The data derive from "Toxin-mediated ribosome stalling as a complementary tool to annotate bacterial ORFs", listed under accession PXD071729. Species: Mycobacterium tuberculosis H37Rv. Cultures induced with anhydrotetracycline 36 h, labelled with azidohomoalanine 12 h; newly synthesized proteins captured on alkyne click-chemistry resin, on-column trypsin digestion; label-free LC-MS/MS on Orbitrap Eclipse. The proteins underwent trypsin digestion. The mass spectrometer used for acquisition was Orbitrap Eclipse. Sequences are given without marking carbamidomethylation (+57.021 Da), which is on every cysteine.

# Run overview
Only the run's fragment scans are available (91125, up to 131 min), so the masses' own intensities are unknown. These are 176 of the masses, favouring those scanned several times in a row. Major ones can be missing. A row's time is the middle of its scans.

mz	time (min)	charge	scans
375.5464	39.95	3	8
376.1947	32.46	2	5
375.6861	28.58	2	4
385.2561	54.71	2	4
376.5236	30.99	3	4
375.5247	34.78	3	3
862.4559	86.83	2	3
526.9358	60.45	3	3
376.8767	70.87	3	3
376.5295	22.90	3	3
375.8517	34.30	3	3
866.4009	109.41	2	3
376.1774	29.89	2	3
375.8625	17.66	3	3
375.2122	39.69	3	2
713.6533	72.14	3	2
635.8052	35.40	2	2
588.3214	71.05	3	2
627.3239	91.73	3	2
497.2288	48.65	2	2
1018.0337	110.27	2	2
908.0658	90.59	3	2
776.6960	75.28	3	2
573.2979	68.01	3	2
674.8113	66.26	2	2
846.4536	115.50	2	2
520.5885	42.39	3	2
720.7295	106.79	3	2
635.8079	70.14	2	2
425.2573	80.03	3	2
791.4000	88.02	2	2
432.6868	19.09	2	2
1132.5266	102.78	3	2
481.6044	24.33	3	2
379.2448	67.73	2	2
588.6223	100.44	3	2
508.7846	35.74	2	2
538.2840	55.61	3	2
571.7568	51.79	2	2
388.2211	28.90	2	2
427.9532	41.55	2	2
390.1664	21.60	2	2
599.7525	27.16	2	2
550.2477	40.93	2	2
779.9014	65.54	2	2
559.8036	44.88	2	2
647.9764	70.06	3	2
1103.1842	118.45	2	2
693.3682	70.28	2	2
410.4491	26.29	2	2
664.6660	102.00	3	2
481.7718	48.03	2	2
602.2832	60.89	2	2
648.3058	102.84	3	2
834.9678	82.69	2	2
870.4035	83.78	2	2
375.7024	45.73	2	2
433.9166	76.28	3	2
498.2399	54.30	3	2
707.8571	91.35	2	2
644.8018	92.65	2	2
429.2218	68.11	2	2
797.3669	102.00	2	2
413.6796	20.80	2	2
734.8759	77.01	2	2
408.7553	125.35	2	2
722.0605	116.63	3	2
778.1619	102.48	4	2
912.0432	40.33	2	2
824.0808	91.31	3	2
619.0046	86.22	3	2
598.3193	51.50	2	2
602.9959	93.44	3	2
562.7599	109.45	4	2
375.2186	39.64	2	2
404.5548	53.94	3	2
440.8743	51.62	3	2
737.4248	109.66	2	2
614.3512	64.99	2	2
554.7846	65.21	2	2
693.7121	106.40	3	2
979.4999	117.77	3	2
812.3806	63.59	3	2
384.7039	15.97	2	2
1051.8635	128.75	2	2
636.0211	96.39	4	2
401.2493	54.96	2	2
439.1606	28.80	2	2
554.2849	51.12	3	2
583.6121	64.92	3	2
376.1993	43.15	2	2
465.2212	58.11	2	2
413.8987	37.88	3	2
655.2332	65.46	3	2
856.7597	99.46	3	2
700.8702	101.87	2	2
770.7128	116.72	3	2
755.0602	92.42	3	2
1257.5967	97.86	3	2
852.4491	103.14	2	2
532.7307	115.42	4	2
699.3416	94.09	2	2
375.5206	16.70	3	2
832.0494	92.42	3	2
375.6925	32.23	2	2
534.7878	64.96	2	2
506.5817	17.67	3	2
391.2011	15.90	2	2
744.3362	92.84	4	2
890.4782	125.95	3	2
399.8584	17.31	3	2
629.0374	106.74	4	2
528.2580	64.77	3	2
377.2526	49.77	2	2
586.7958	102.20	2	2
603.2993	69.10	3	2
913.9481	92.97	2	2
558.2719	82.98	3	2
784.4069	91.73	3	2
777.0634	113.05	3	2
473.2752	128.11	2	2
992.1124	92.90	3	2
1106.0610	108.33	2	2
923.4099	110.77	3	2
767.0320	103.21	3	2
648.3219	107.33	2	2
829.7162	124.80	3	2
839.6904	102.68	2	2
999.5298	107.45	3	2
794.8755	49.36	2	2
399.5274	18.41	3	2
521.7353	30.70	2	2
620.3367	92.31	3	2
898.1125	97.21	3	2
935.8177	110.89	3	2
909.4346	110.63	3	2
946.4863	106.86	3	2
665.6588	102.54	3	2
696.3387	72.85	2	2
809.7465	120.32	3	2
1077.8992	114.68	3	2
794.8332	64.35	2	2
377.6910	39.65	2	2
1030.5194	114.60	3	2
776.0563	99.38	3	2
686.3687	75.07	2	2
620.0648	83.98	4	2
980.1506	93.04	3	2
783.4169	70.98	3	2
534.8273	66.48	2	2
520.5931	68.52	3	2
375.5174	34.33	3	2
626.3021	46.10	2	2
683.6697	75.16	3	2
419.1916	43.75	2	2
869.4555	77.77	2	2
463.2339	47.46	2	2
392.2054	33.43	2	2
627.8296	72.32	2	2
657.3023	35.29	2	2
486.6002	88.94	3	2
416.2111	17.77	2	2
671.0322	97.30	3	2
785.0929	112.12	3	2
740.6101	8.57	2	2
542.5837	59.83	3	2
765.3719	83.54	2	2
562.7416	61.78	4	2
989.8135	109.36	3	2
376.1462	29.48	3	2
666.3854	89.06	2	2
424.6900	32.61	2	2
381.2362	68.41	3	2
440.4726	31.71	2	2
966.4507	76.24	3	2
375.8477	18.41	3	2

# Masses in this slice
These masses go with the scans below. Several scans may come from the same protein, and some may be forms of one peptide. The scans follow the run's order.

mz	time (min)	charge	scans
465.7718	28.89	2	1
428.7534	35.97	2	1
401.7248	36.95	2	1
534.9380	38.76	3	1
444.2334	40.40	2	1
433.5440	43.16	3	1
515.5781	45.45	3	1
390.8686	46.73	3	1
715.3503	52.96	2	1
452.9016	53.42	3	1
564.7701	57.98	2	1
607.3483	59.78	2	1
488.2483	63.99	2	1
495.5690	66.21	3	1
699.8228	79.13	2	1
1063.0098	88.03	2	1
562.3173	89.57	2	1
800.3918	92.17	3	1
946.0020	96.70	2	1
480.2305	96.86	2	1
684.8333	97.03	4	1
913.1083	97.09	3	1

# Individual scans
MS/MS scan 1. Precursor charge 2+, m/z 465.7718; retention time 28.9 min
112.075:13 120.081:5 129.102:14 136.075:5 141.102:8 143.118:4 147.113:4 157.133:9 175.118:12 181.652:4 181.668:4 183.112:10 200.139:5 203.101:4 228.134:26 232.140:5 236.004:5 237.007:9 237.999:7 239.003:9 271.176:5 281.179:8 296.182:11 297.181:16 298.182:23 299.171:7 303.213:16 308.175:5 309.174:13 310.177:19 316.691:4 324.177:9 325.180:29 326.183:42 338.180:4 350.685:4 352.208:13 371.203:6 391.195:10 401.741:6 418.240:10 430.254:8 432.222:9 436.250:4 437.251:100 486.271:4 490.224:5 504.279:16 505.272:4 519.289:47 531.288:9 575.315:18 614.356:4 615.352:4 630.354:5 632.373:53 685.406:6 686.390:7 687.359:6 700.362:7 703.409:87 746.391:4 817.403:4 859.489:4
Interpretation: AGVALTDRK (99%)
Protein: Dihydrolipoyl dehydrogenase (lpdC, P9WHH9)
Explained peaks: y6 = 703.409 | y5 = 632.373 | y4 = 519.289 | b3 = 228.134 | y2 = 303.213 | y1-H2O = 129.102 | y6^2+ = 352.208 | y3 = 418.240 | y8^2+ = 430.254 | b4 = 299.171 | y7^2+ = 401.741 | a4 = 271.176 | a3 = 200.139 | y5-NH3^2+ = 308.175 | y5-NH3 = 615.352 | y1 = 147.113 | LTDR internal = 486.271 | y5^2+ = 316.691 | y5-H2O = 614.356

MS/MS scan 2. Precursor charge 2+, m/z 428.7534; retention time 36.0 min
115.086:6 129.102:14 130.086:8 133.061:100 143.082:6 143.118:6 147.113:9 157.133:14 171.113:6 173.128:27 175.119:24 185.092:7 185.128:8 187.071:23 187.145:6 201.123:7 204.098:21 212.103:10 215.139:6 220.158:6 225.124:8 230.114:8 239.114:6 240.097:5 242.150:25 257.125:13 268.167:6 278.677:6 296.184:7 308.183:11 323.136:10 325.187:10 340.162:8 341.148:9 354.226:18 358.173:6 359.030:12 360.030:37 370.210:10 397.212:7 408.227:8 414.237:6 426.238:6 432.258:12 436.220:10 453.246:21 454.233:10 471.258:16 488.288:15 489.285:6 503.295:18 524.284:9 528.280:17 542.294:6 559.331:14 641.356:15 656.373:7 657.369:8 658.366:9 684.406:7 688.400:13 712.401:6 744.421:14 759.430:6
Interpretation: IGQALAAGR (90%)
Protein: Probable arylsulfatase AtsB (Aryl-sulfate sulphohydrolase) (Sulfatase) (atsB, O65931)
Explained peaks: y1 = 175.119 | b4 = 370.210 | a2 = 143.118 | b2 = 171.113

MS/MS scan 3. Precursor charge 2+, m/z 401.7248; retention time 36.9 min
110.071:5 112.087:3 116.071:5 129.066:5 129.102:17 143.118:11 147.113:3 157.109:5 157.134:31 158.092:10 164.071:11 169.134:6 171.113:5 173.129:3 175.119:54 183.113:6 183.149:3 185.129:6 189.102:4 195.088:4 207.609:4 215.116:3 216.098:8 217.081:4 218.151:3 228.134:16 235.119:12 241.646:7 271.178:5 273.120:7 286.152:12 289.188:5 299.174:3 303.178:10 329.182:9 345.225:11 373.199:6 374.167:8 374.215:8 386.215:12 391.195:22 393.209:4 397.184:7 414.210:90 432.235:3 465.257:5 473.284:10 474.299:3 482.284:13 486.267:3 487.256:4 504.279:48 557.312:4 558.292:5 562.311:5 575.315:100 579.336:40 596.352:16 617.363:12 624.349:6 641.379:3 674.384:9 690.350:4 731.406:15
Compared with scan 1, this peptide measures about 128.09 Da lighter. The peaks in common include scan 1's b3 and b4. Shifted by that mass: scan 1's y2 to 175.119 (y1 here), y4 to 391.195 (y3 here), y5 to 504.279 (y4 here), y6 to 575.315 (y5 here).
Interpretation: AGVALTDR (99%)
Protein: Dihydrolipoyl dehydrogenase (lpdC, P9WHH9)
Explained peaks: y5 = 575.315 | y1 = 175.119 | y4 = 504.279 | AL-CO internal = 157.134 | y3 = 391.195 | b3 = 228.134 | y7 = 731.406 | VA-CO internal = 143.118 | y1-NH3 = 158.092 | y6 = 674.384 | y6-NH3^2+ = 329.182 | y3-NH3 = 374.167 | y2-NH3 = 273.120 | AL internal = 185.129 | y1-H2O = 157.109 | VA internal = 171.113 | b2 = 129.066 | y5-NH3 = 558.292 | a4 = 271.178 | parent-NH3^2+ = 393.209 | TD internal = 217.081 | y4-NH3 = 487.256 | b4 = 299.174 | immonium R-NH3 = 112.087 | y4-H2O = 486.267
Probable co-eluting peptide: REQPLPHGLR, charge 3, m/z 401.56; its peaks: b2 = 286.152 | y3 = 345.225 | b3 = 414.210 | y4 = 482.284 | y5 = 579.336 | b5 = 624.349

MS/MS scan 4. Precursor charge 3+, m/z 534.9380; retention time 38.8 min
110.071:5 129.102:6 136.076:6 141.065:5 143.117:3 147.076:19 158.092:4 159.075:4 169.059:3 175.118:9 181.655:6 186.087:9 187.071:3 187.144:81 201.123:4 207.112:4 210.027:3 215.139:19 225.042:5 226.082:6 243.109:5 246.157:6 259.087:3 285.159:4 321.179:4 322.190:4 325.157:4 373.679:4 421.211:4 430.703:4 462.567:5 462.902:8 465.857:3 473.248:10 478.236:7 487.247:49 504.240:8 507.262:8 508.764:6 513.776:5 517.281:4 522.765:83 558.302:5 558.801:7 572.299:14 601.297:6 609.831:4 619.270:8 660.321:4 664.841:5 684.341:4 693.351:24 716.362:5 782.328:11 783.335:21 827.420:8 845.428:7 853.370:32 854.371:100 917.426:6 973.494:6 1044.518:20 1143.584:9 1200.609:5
Interpretation: ALHEHASVQAVGQGAAG (99%)
Protein: Probable arylsulfatase AtsB (Aryl-sulfate sulphohydrolase) (Sulfatase) (atsB, O65931)
Explained peaks: b10^2+ = 522.765 | b9^2+ = 487.247 | b14^2+ = 693.351 | b10 = 1044.518 | y2 = 147.076 | b11^2+ = 572.299 | b11 = 1143.584 | b8-H2O = 827.420 | b9-H2O^2+ = 478.236 | b8 = 845.428 | b9 = 973.494 | b13^2+ = 664.841 | immonium H = 110.071 | GQG internal = 243.109 | b12 = 1200.609 | b14-H2O^2+ = 684.341 | b7^2+ = 373.679 | b3 = 322.190
Probable co-eluting peptide: TIAYDEEAR, charge 2, m/z 534.25; its peaks: y1 = 175.118 | b2 = 215.139 | y2 = 246.157 | y4 = 504.240 | y5 = 619.270 | y6 = 782.328 | y7 = 853.370

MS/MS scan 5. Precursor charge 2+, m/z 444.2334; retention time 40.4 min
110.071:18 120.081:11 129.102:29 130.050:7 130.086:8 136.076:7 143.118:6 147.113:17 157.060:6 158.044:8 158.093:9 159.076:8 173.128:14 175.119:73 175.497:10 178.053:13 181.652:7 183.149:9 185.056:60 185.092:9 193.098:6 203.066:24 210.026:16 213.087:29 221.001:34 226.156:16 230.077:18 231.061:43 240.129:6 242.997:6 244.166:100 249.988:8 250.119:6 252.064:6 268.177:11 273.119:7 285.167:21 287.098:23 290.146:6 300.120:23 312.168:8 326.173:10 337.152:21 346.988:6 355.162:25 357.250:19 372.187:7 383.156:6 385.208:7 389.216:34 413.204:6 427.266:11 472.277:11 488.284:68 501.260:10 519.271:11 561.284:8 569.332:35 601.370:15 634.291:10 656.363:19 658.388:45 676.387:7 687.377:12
Interpretation: DNGLVVDR (99%)
Protein: Probable arylsulfatase AtsB (Aryl-sulfate sulphohydrolase) (Sulfatase) (atsB, O65931)
Explained peaks: y1 = 175.119 | y4 = 488.284 | y6 = 658.388 | y3 = 389.216 | b3 = 287.098 | b2 = 230.077 | y5 = 601.370 | y1-NH3 = 158.093 | y2-NH3 = 273.119 | y3-NH3 = 372.187 | b4-NH3 = 383.156 | y2 = 290.146
Probable co-eluting peptide: DDSPDLPK, charge 2, m/z 443.71; its peaks: y1 = 147.113 | b2 = 231.061 | y2 = 244.166 | y3 = 357.250 | y4 = 472.277 | y5 = 569.332 | y6 = 656.363

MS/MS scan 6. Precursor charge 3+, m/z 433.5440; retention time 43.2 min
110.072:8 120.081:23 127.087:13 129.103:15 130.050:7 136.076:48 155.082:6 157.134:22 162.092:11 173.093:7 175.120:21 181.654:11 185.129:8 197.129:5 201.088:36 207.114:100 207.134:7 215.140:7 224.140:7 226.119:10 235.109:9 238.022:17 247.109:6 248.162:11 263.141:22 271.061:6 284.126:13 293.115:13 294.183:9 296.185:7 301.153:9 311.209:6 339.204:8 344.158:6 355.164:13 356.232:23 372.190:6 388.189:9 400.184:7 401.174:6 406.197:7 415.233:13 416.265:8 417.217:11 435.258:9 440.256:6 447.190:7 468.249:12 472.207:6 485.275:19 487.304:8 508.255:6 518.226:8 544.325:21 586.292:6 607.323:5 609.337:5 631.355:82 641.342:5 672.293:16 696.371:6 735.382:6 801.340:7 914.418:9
Interpretation: AIAELEAEHCR (90%)
Protein: Uncharacterized membrane protein Rv2637 (Rv2637, P9WP07)
Explained peaks: a2 = 157.134 | y1 = 175.120 | y5 = 672.293 | y7 = 914.418 | immonium H = 110.072 | b2 = 185.129 | y6 = 801.340 | y3 = 472.207 | y6^2+ = 401.174

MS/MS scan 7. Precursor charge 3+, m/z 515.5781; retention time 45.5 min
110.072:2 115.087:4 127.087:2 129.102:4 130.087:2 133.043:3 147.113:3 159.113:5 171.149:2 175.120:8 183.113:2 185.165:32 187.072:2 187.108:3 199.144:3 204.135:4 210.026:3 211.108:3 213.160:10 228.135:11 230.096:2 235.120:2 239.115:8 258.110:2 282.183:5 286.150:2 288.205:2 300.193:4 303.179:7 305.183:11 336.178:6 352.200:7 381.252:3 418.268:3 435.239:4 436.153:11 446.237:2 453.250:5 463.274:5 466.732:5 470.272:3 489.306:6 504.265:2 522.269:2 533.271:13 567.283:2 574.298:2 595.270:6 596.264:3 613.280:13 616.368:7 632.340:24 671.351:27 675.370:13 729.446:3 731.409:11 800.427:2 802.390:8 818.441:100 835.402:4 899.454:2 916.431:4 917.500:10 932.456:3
Interpretation: THLTCPCGEAITGK (99%)
Protein: DUF1059 domain-containing protein (A4S10_01234, A0A0E8VJL0)
Explained peaks: b5 = 613.280 | y7 = 675.370 | y3 = 305.183 | b2 = 239.115 | b3 = 352.200 | y5 = 489.306 | b5-H2O = 595.270 | b4 = 453.250 | y9^2+ = 466.732 | y8 = 835.402 | y2 = 204.135 | b4-H2O = 435.239 | y1-H2O = 129.102 | y9 = 932.456 | y2-NH3 = 187.108 | y1 = 147.113 | immonium C(cam) = 133.043 | y4 = 418.268 | GEA internal = 258.110 | immonium H = 110.072 | y1-NH3 = 130.087
Probable co-eluting peptide: IVSVVTEQR, charge 2, m/z 515.80; its peaks: y1 = 175.120 | b2 = 213.160 | b3 = 300.193 | y2 = 303.179 | y4 = 533.271 | y5 = 632.340 | y6 = 731.409 | y7 = 818.441

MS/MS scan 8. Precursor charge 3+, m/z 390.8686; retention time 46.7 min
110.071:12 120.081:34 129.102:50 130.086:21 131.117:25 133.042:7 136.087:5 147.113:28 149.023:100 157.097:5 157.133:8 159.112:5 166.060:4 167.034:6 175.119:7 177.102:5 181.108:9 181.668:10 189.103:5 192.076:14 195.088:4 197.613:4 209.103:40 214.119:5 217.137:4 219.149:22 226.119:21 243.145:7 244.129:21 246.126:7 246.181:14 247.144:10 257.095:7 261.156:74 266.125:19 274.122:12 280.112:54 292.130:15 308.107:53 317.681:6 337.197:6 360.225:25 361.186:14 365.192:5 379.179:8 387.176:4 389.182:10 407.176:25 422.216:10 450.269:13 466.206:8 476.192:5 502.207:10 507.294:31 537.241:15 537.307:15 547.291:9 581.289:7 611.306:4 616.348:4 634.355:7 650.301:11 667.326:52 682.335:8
Interpretation: AHGVGDPSGFVK (99%)
Protein: Dihydrolipoyl dehydrogenase (lpdC, P9WHH9)
Explained peaks: y1-H2O = 129.102 | b2 = 209.103 | immonium F = 120.081 | y1 = 147.113 | y1-NH3 = 130.086 | b3 = 266.125 | y5 = 537.307 | b6 = 537.241 | SGF internal = 292.130 | y2 = 246.181 | y4 = 450.269 | immonium H = 110.071 | b5 = 422.216 | PSGF internal = 389.182 | a2 = 181.108 | y6 = 634.355 | y6^2+ = 317.681 | a4 = 337.197 | b4 = 365.192 | GVG internal = 214.119 | y6-H2O = 616.348

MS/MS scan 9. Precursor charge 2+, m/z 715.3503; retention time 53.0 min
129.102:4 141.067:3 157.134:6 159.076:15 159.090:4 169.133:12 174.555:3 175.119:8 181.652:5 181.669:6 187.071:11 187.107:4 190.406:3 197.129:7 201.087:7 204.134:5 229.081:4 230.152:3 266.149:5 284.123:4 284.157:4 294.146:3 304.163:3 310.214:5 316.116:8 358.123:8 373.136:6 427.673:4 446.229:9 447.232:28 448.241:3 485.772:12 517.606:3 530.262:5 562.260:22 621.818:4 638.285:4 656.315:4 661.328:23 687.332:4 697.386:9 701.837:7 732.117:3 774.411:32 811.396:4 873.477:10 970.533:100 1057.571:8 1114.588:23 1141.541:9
Interpretation: DAEGSPVLVDTGNR (99%)
Protein: Probable arylsulfatase AtsB (Aryl-sulfate sulphohydrolase) (Sulfatase) (atsB, O65931)
Explained peaks: y9 = 970.533 | y7 = 774.411 | y4 = 447.232 | y6 = 661.328 | y11 = 1114.588 | y5 = 562.260 | a2 = 159.076 | y9^2+ = 485.772 | PV-CO internal = 169.133 | b2 = 187.071 | y8 = 873.477 | b12 = 1141.541 | y1 = 175.119 | y10 = 1057.571 | b3 = 316.116 | PV internal = 197.129 | AE internal = 201.087 | b4 = 373.136 | PVL internal = 310.214 | b7-H2O = 638.285

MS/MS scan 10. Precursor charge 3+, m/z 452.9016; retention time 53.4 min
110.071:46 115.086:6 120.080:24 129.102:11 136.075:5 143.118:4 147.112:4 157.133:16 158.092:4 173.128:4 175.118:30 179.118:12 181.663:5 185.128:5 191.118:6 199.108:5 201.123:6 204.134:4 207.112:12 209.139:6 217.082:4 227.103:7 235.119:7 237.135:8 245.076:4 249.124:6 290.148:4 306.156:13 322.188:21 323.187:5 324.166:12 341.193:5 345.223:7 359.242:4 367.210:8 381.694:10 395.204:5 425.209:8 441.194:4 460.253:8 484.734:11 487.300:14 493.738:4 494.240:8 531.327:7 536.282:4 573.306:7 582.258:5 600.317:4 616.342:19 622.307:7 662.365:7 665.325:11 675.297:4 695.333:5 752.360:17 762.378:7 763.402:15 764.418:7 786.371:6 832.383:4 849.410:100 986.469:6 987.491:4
Interpretation: LASVHPGLEYDR (99%)
Protein: DUF1059 domain-containing protein (A4S10_01234, A0A0E8VJL0)
Explained peaks: y7 = 849.410 | immonium H = 110.071 | y1 = 175.118 | y6 = 752.360 | a2 = 157.133 | SVH-H2O internal = 306.156 | SVH internal = 324.166 | y8-H2O^2+ = 484.734 | VH internal = 237.135 | y7^2+ = 425.209 | b7 = 662.365 | HP internal = 235.119 | y11^2+ = 622.307 | VH-CO internal = 209.139 | y8 = 986.469 | ASVH internal = 395.204 | immonium Y = 136.075 | b2 = 185.128 | y5 = 695.333 | y4 = 582.258 | y1-NH3 = 158.092 | PGLEYD internal = 675.297 | y2 = 290.148 | y7-NH3 = 832.383 | y8^2+ = 493.738

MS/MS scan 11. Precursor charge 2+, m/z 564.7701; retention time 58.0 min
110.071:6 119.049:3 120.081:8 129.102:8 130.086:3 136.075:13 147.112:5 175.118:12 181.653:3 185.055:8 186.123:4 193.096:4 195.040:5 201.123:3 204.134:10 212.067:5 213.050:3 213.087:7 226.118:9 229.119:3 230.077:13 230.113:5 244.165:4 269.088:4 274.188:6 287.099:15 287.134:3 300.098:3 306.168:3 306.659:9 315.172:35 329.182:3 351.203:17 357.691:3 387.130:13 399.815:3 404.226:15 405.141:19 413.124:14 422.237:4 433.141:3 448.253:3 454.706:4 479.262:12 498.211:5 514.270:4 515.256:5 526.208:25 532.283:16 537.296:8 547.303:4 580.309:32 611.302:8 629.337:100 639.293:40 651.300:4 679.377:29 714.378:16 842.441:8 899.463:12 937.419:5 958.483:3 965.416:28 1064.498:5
Interpretation: DNGYVTGAFGK (99%)
Protein: Probable arylsulfatase AtsB (Aryl-sulfate sulphohydrolase) (Sulfatase) (atsB, O65931)
Explained peaks: y6 = 580.309 | y7 = 679.377 | y3 = 351.203 | b3 = 287.099 | immonium Y = 136.075 | b2 = 230.077 | y9 = 899.463 | y5 = 479.262 | y2 = 204.134 | y8 = 842.441 | y1-H2O = 129.102 | immonium F = 120.081 | y1 = 147.112 | b2-H2O = 212.067 | TGA internal = 230.113 | y2-H2O = 186.123 | b3-H2O = 269.088 | y4 = 422.237 | b2-NH3 = 213.050 | VTGA internal = 329.182 | y1-NH3 = 130.086
Probable co-eluting peptide: CDHLLPDGGVPQTQR, charge 3, m/z 564.94; its peaks: y1 = 175.118 | y3 = 404.226 | b3 = 413.124 | b4 = 526.208 | y4 = 532.283 | y5 = 629.337 | b5 = 639.293 | b9 = 965.416

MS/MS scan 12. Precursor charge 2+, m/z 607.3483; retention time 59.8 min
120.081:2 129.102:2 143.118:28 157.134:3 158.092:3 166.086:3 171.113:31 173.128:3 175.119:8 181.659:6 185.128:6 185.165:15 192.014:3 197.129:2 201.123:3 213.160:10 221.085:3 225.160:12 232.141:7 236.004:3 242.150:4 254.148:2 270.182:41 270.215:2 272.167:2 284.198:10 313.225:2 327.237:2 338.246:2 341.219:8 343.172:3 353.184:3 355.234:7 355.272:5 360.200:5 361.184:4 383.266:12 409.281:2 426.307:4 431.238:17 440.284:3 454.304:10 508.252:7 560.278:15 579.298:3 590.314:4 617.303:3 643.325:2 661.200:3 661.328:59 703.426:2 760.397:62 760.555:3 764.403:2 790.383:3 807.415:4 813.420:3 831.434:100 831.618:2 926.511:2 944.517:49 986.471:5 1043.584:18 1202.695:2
Interpretation: AVVIAVTEAQGR (99%)
Protein: Probable arylsulfatase AtsB (Aryl-sulfate sulphohydrolase) (Sulfatase) (atsB, O65931)
Explained peaks: y8 = 831.434 | y7 = 760.397 | y6 = 661.328 | y9 = 944.517 | b3 = 270.182 | b2 = 171.113 | a2 = 143.118 | y10 = 1043.584 | y4 = 431.238 | VI-CO internal = 185.165 | y5 = 560.278 | b4 = 383.266 | b5 = 454.304 | VI internal = 213.160 | VIA internal = 284.198 | y1 = 175.119 | y2 = 232.141 | IA internal = 185.128 | a4 = 355.272 | y3 = 360.200 | a5 = 426.307 | IA-CO internal = 157.134 | y8-H2O = 813.420 | y3-NH3 = 343.172 | VT-CO internal = 173.128 | y1-NH3 = 158.092 | VT internal = 201.123 | y9-H2O = 926.511

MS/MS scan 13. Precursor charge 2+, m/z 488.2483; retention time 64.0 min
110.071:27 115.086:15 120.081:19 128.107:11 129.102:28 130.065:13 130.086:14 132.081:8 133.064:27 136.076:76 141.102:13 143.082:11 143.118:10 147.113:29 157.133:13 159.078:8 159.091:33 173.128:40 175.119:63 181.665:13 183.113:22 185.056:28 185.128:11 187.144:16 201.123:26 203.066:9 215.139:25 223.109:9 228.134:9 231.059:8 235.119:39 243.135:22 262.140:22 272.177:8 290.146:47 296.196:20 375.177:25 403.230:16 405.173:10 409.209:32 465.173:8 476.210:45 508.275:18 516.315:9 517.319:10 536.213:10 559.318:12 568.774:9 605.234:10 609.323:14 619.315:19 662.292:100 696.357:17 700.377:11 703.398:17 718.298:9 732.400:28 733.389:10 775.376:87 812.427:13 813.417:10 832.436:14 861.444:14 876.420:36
Interpretation: VTLWADDR (99%)
Protein: Probable arylsulfatase AtsB (Aryl-sulfate sulphohydrolase) (Sulfatase) (atsB, O65931)
Explained peaks: y5 = 662.292 | y6 = 775.376 | y1 = 175.119 | y2 = 290.146 | y4 = 476.210 | a2 = 173.128 | y7 = 876.420 | immonium W = 159.091 | b2 = 201.123 | b2-H2O = 183.113 | b3-H2O = 296.196 | y3 = 405.173

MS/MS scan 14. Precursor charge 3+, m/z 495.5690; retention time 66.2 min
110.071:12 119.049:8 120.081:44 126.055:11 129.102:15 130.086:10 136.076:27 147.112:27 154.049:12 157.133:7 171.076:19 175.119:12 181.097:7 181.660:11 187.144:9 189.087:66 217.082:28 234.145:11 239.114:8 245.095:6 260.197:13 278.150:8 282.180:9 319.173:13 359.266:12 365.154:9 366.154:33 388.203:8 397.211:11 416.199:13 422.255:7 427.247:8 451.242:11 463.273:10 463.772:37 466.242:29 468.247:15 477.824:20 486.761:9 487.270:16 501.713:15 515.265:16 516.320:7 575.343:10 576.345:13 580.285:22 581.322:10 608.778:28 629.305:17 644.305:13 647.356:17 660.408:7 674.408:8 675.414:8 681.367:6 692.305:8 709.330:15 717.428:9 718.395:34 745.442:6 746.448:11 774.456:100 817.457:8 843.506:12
Interpretation: HTVQYFENFGSR (99%)
Protein: Probable arylsulfatase AtsB (Aryl-sulfate sulphohydrolase) (Sulfatase) (atsB, O65931)
Explained peaks: immonium F = 120.081 | b4 = 466.242 | immonium Y = 136.076 | y5 = 580.285 | b5 = 629.305 | y6 = 709.330 | y3 = 319.173 | y10^3+ = 416.199 | y1 = 175.119 | immonium H = 110.071 | y6-NH3 = 692.305 | b2 = 239.114
Probable co-eluting peptide: M(+15.99)PAVTDLVK, charge 2, m/z 495.27; its peaks: y1 = 147.112 | b2 = 245.095 | y3 = 359.266 | y5 = 575.343 | y6 = 674.408 | y7 = 745.442

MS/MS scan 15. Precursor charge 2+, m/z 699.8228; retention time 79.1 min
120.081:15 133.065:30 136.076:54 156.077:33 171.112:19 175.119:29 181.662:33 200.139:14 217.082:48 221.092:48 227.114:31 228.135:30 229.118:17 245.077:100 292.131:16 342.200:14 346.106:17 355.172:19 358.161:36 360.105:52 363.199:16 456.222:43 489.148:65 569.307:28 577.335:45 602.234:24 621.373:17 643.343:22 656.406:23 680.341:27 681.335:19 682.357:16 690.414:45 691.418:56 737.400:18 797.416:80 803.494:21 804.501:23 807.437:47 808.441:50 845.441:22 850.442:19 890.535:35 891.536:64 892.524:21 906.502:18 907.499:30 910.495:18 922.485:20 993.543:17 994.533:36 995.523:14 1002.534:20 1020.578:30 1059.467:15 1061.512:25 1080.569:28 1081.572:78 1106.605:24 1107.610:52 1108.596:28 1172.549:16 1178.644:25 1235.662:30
Interpretation: DEDELVELTQAH (99%)
Protein: DUF1059 domain-containing protein (A4S10_01234, A0A0E8VJL0)
Explained peaks: b2 = 245.077 | y7 = 797.416 | b4 = 489.148 | b3 = 360.105 | a2 = 217.082 | y4 = 456.222 | DEL internal = 358.161 | y1 = 156.077 | y2 = 227.114 | y5 = 569.307 | y6-H2O = 680.341 | b5 = 602.234 | y3 = 355.172 | y8 = 910.495

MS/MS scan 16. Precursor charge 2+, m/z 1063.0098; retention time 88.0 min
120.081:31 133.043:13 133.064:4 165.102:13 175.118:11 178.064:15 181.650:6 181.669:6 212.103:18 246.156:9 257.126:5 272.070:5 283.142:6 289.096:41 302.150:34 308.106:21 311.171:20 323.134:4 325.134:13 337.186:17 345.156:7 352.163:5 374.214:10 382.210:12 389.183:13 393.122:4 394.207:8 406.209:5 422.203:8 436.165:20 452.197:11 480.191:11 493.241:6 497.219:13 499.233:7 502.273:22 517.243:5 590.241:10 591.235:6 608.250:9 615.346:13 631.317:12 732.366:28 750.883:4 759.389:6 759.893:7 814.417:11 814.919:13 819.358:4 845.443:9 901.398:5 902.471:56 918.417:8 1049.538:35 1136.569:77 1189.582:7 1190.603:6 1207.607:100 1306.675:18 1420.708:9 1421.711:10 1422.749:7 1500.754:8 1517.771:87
Interpretation: ATFCQPNVASFGLTEQQAR (99%)
Protein: Dihydrolipoyl dehydrogenase (lpdC, P9WHH9)
Explained peaks: y11 = 1207.607 | y14 = 1517.771 | y10 = 1136.569 | y8 = 902.471 | CQ internal = 289.096 | y9 = 1049.538 | b3-H2O = 302.150 | immonium F = 120.081 | y6 = 732.366 | y4 = 502.273 | FC internal = 308.106 | PNV internal = 311.171 | FCQ internal = 436.165 | PN internal = 212.103 | y12 = 1306.675 | y15-H2O^2+ isotope = 814.919 | immonium C(cam) = 133.043 | PNVA internal = 382.210 | y5 = 631.317 | y1 = 175.118 | b4 = 480.191 | a4 = 452.197 | y15-H2O^2+ = 814.417 | b5-H2O = 590.241 | y3 = 374.214 | y13 isotope = 1421.711 | b5 = 608.250 | y7 = 845.443 | y13 = 1420.708 | y2 = 246.156 | y14-NH3 = 1500.754 | b8 = 918.417 | y14^2+ isotope = 759.893 | y14^2+ = 759.389 | QQ internal = 257.126 | y14-NH3^2+ = 750.883

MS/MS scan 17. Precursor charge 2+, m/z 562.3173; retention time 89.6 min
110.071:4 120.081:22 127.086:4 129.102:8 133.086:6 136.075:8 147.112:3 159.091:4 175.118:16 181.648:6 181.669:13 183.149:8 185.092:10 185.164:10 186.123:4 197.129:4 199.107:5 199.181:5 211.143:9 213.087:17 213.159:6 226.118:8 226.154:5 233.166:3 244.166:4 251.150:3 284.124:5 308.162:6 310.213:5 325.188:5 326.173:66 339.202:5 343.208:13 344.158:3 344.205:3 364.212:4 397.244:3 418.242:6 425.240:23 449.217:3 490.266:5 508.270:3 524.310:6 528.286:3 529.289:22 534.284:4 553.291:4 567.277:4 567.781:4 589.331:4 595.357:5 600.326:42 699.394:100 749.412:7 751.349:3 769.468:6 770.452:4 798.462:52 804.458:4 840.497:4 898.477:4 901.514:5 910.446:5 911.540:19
Interpretation: DPLVVAWPAR (99%)
Protein: Probable arylsulfatase AtsB (Aryl-sulfate sulphohydrolase) (Sulfatase) (atsB, O65931)
Explained peaks: y6 = 699.394 | b3 = 326.173 | y7 = 798.462 | y5 = 600.326 | b4 = 425.240 | y4 = 529.289 | y8 = 911.540 | b2 = 213.087 | y1 = 175.118 | y3 = 343.208 | LV-CO internal = 185.164 | a2 = 185.092 | PL internal = 211.143 | PL-CO internal = 183.149 | b3-H2O = 308.162 | b5 = 524.310 | LV internal = 213.159 | PLV internal = 310.213 | immonium W = 159.091 | a4 = 397.244

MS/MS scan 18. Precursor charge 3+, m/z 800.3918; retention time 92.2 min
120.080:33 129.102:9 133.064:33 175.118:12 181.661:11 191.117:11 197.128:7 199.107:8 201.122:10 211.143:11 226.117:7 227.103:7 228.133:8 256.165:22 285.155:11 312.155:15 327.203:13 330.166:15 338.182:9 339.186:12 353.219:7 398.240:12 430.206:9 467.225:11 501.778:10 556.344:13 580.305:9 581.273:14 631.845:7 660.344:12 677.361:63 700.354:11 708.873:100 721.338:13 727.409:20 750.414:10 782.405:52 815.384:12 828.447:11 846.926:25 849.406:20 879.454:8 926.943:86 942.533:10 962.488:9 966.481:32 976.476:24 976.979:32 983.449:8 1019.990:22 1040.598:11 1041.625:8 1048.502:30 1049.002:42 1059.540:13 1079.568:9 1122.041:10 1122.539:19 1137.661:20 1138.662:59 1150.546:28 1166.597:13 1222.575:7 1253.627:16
Interpretation: VGFGSVCEFPGPYPGYSAVRPR (99%)
Protein: Probable arylsulfatase AtsB (Aryl-sulfate sulphohydrolase) (Sulfatase) (atsB, O65931)
Explained peaks: y13^2+ = 708.873 | y16^2+ = 926.943 | y14^2+ = 782.405 | y19^2+ isotope = 1049.002 | immonium F = 120.080 | y17^2+ isotope = 976.979 | y19^2+ = 1048.502 | y21^2+ = 1150.546 | y15^2+ = 846.926 | y17^2+ = 976.476 | y18^2+ = 1019.990 | y20^2+ isotope = 1122.539 | y1 = 175.118 | y12^2+ = 660.344 | y13-NH3^2+ = 700.354 | y9^2+ = 501.778 | y20^2+ = 1122.041 | a2 = 129.102 | b5-H2O = 430.206

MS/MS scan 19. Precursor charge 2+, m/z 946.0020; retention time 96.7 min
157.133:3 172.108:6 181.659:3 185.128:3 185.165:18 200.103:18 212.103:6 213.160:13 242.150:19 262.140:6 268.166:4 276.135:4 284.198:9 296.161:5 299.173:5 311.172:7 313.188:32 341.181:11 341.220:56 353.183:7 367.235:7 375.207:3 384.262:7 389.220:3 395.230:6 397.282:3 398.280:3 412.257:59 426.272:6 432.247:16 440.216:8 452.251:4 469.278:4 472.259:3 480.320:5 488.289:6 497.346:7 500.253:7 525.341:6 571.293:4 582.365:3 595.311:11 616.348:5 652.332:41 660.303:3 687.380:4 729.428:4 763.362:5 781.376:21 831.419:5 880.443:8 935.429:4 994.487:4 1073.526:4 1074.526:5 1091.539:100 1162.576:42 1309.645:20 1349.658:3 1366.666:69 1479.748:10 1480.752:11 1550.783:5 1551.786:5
Interpretation: VLQAIGFAPNVEGYGLDK (99%)
Protein: Dihydrolipoyl dehydrogenase (lpdC, P9WHH9)
Explained peaks: y10 = 1091.539 | y13 = 1366.666 | b4 = 412.257 | b3 = 341.220 | y11 = 1162.576 | y6 = 652.332 | LQA internal = 313.188 | y7 = 781.376 | y12 = 1309.645 | LQ internal = 242.150 | a2 = 185.165 | QA internal = 200.103 | y4 = 432.247 | b2 = 213.160 | y14 isotope = 1480.752 | y5 = 595.311 | y14 = 1479.748 | y8 = 880.443 | PNVE internal = 440.216 | a5 = 497.346 | a4 = 384.262 | PNV internal = 311.172 | b4-NH3 = 395.230 | PN internal = 212.103 | y2 = 262.140 | b5 = 525.341 | LQAI internal = 426.272 | QA-CO internal = 172.108 | y15 isotope = 1551.786 | y10-H2O isotope = 1074.526 | y7-H2O = 763.362 | y16-NH3^2+ = 831.419 | y15 = 1550.783 | y9 = 994.487 | y10-H2O = 1073.526 | GFA internal = 276.135 | b7 = 729.428 | AIGF internal = 389.220 | PNVEGY internal = 660.303 | b6 = 582.365 | AI-CO internal = 157.133 | AI internal = 185.128

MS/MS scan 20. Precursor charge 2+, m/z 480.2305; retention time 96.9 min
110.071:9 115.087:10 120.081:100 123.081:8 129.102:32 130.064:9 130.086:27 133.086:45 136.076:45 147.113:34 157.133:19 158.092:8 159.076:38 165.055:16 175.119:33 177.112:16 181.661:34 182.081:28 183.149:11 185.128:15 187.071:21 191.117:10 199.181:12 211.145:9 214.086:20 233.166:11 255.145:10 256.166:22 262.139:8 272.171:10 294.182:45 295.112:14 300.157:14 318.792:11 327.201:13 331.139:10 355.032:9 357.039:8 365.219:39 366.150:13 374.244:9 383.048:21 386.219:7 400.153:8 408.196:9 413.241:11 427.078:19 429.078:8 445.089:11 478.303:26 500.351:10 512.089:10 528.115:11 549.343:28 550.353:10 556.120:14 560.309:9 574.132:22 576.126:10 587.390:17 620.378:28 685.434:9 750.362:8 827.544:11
Interpretation: DAILFM(+15.99)AY (98%)
Protein: DUF1059 domain-containing protein (A4S10_01234, A0A0E8VJL0)
Explained peaks: immonium F = 120.081 | immonium Y = 136.076 | a2 = 159.076 | y1 = 182.081 | b2 = 187.071 | b3 = 300.157 | FM(+15.99)A internal = 366.150 | b4 = 413.241 | b5 = 560.309 | LFM(+15.99) internal = 408.196 | ILF internal = 374.244 | y3 = 400.153

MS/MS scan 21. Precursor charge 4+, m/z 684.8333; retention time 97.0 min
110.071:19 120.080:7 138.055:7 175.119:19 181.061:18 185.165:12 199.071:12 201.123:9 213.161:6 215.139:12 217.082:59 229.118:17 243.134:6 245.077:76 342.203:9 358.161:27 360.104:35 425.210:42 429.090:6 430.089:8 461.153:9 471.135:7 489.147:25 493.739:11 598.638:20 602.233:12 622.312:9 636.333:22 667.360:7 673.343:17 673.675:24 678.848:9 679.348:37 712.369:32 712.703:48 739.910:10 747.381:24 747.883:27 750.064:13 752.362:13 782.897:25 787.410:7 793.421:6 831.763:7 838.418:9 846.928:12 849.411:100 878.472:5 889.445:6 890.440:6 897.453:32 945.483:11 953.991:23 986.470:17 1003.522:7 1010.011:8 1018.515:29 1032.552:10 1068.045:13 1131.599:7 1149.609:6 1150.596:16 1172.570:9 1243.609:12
Compared with scan 15, the neutral mass is about 1337.67 Da heavier. Recurring here: that scan's b2, b3, b4 and b5.
Interpretation: DEDELVELTQAHLASVHPGLEYDR (99%)
Protein: DUF1059 domain-containing protein (A4S10_01234, A0A0E8VJL0)
Explained peaks: y7 = 849.411 | b2 = 245.077 | a2 = 217.082 | y19^3+ isotope = 712.703 | y7^2+ = 425.210 | y18^3+ = 679.348 | b3 = 360.104 | y16^2+ = 897.453 | y19^3+ = 712.369 | y18^2+ = 1018.515 | DEL internal = 358.161 | y13^2+ isotope = 747.883 | y14^2+ = 782.897 | b4 = 489.147 | y13^2+ = 747.381 | y17^2+ = 953.991 | y17^3+ = 636.333 | y16^3+ = 598.638 | immonium H = 110.071 | y1 = 175.119 | VE internal = 229.118 | y8 = 986.470 | y20^3+ = 750.064 | y19^2+ = 1068.045 | y6 = 752.362 | y15^2+ = 846.928 | LV-CO internal = 185.165 | y11 = 1243.609 | LT internal = 215.139 | b5 = 602.233 | y17-NH3^2+ = 945.483 | y8^2+ = 493.739 | VE-CO internal = 201.123 | a4 = 461.153 | ELV internal = 342.203 | y11^2+ = 622.312 | y15-NH3^2+ = 838.418 | y10 = 1172.570 | y12^2+ = 678.848 | y18-NH3^2+ = 1010.011 | b4-H2O = 471.135 | EL internal = 243.134 | LV internal = 213.161

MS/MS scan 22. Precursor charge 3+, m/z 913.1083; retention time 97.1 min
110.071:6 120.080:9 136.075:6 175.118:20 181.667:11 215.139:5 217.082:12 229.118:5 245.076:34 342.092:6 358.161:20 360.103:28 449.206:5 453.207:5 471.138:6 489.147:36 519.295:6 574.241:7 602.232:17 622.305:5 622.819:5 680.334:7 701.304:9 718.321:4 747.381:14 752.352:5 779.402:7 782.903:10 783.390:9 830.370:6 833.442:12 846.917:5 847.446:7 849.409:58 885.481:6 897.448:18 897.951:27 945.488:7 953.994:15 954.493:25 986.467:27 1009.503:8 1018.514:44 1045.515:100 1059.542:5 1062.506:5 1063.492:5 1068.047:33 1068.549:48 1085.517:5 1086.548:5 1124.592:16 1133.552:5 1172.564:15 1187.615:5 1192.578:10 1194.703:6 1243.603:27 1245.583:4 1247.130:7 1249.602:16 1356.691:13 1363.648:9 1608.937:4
Interpretation: DEDELVELTQAHLASVHPGLEYDR picked at isotope +1 (99%)
Protein: DUF1059 domain-containing protein (A4S10_01234, A0A0E8VJL0)
Explained peaks: y7 = 849.409 | y19^2+ isotope = 1068.549 | y18^2+ = 1018.514 | b4 = 489.147 | b2 = 245.076 | y19^2+ = 1068.047 | b3 = 360.103 | y11 = 1243.603 | y8 = 986.467 | y16^2+ isotope = 897.951 | y17^2+ isotope = 954.493 | DEL internal = 358.161 | y1 = 175.118 | y16^2+ = 897.448 | b5 = 602.232 | y20^2+ = 1124.592 | y17^2+ = 953.994 | y10 = 1172.564 | y13^2+ = 747.381 | y12 = 1356.691 | a2 = 217.082 | y14^2+ = 782.903 | b6 = 701.304 | y18-H2O^2+ = 1009.503 | y17-NH3^2+ = 945.488 | immonium H = 110.071 | immonium Y = 136.075 | b4-H2O = 471.138 | b3-H2O = 342.092 | y15^2+ = 846.917 | y19-NH3^2+ = 1059.542 | b21-H2O^2+ = 1133.552 | LT internal = 215.139 | VE internal = 229.118 | y6 = 752.352 | y3 = 453.207 | y11^2+ = 622.305

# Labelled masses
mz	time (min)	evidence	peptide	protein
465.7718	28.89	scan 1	AGVALTDRK	lpdC
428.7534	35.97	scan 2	IGQALAAGR	atsB
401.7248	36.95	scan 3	AGVALTDR	lpdC
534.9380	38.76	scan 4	ALHEHASVQAVGQGAAG	atsB
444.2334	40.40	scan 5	DNGLVVDR	atsB
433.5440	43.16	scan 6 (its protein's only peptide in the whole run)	AIAELEAEHCR	Rv2637 (rests on one peptide)
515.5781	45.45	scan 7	THLTCPCGEAITGK	DUF1059 domain-containing protein (A0A0E8VJL0)
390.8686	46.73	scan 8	AHGVGDPSGFVK	lpdC
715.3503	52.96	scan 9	DAEGSPVLVDTGNR	atsB
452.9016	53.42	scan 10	LASVHPGLEYDR	DUF1059 domain-containing protein (A0A0E8VJL0)
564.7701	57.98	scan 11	DNGYVTGAFGK	atsB
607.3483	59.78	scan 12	AVVIAVTEAQGR	atsB
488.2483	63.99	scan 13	VTLWADDR	atsB
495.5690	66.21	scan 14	HTVQYFENFGSR	atsB
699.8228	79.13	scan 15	DEDELVELTQAH	DUF1059 domain-containing protein (A0A0E8VJL0)
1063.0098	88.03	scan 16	ATFCQPNVASFGLTEQQAR	lpdC
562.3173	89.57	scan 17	DPLVVAWPAR	atsB
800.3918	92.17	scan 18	VGFGSVCEFPGPYPGYSAVRPR	atsB
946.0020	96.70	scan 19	VLQAIGFAPNVEGYGLDK	lpdC
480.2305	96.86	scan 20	DAILFM(+15.99)AY	DUF1059 domain-containing protein (A0A0E8VJL0)
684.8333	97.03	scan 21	DEDELVELTQAHLASVHPGLEYDR	DUF1059 domain-containing protein (A0A0E8VJL0)
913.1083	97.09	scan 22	DEDELVELTQAHLASVHPGLEYDR picked at isotope +1	DUF1059 domain-containing protein (A0A0E8VJL0)

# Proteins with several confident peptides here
- Scans 1, 3, 8, 16 and 19: 5 peptides of Dihydrolipoyl dehydrogenase (lpdC, P9WHH9). These scans cover residues 263-289, 348-366 and 385-396 of its 464 residues.
- Scans 2, 4, 5, 9, 11, 12, 13, 14, 17 and 18: 10 peptides of Probable arylsulfatase AtsB (Aryl-sulfate sulphohydrolase) (Sulfatase) (atsB, O65931). These scans cover residues 47-60, 113-133, 274-295, 306-316, 599-608, 667-678, 883-890, 916-923 and 954-970 of its 970 residues.
- Scans 7, 10, 15, 20, 21 and 22: 5 peptides of DUF1059 domain-containing protein (A4S10_01234, A0A0E8VJL0). These scans cover residues 3-48 of its 48 residues.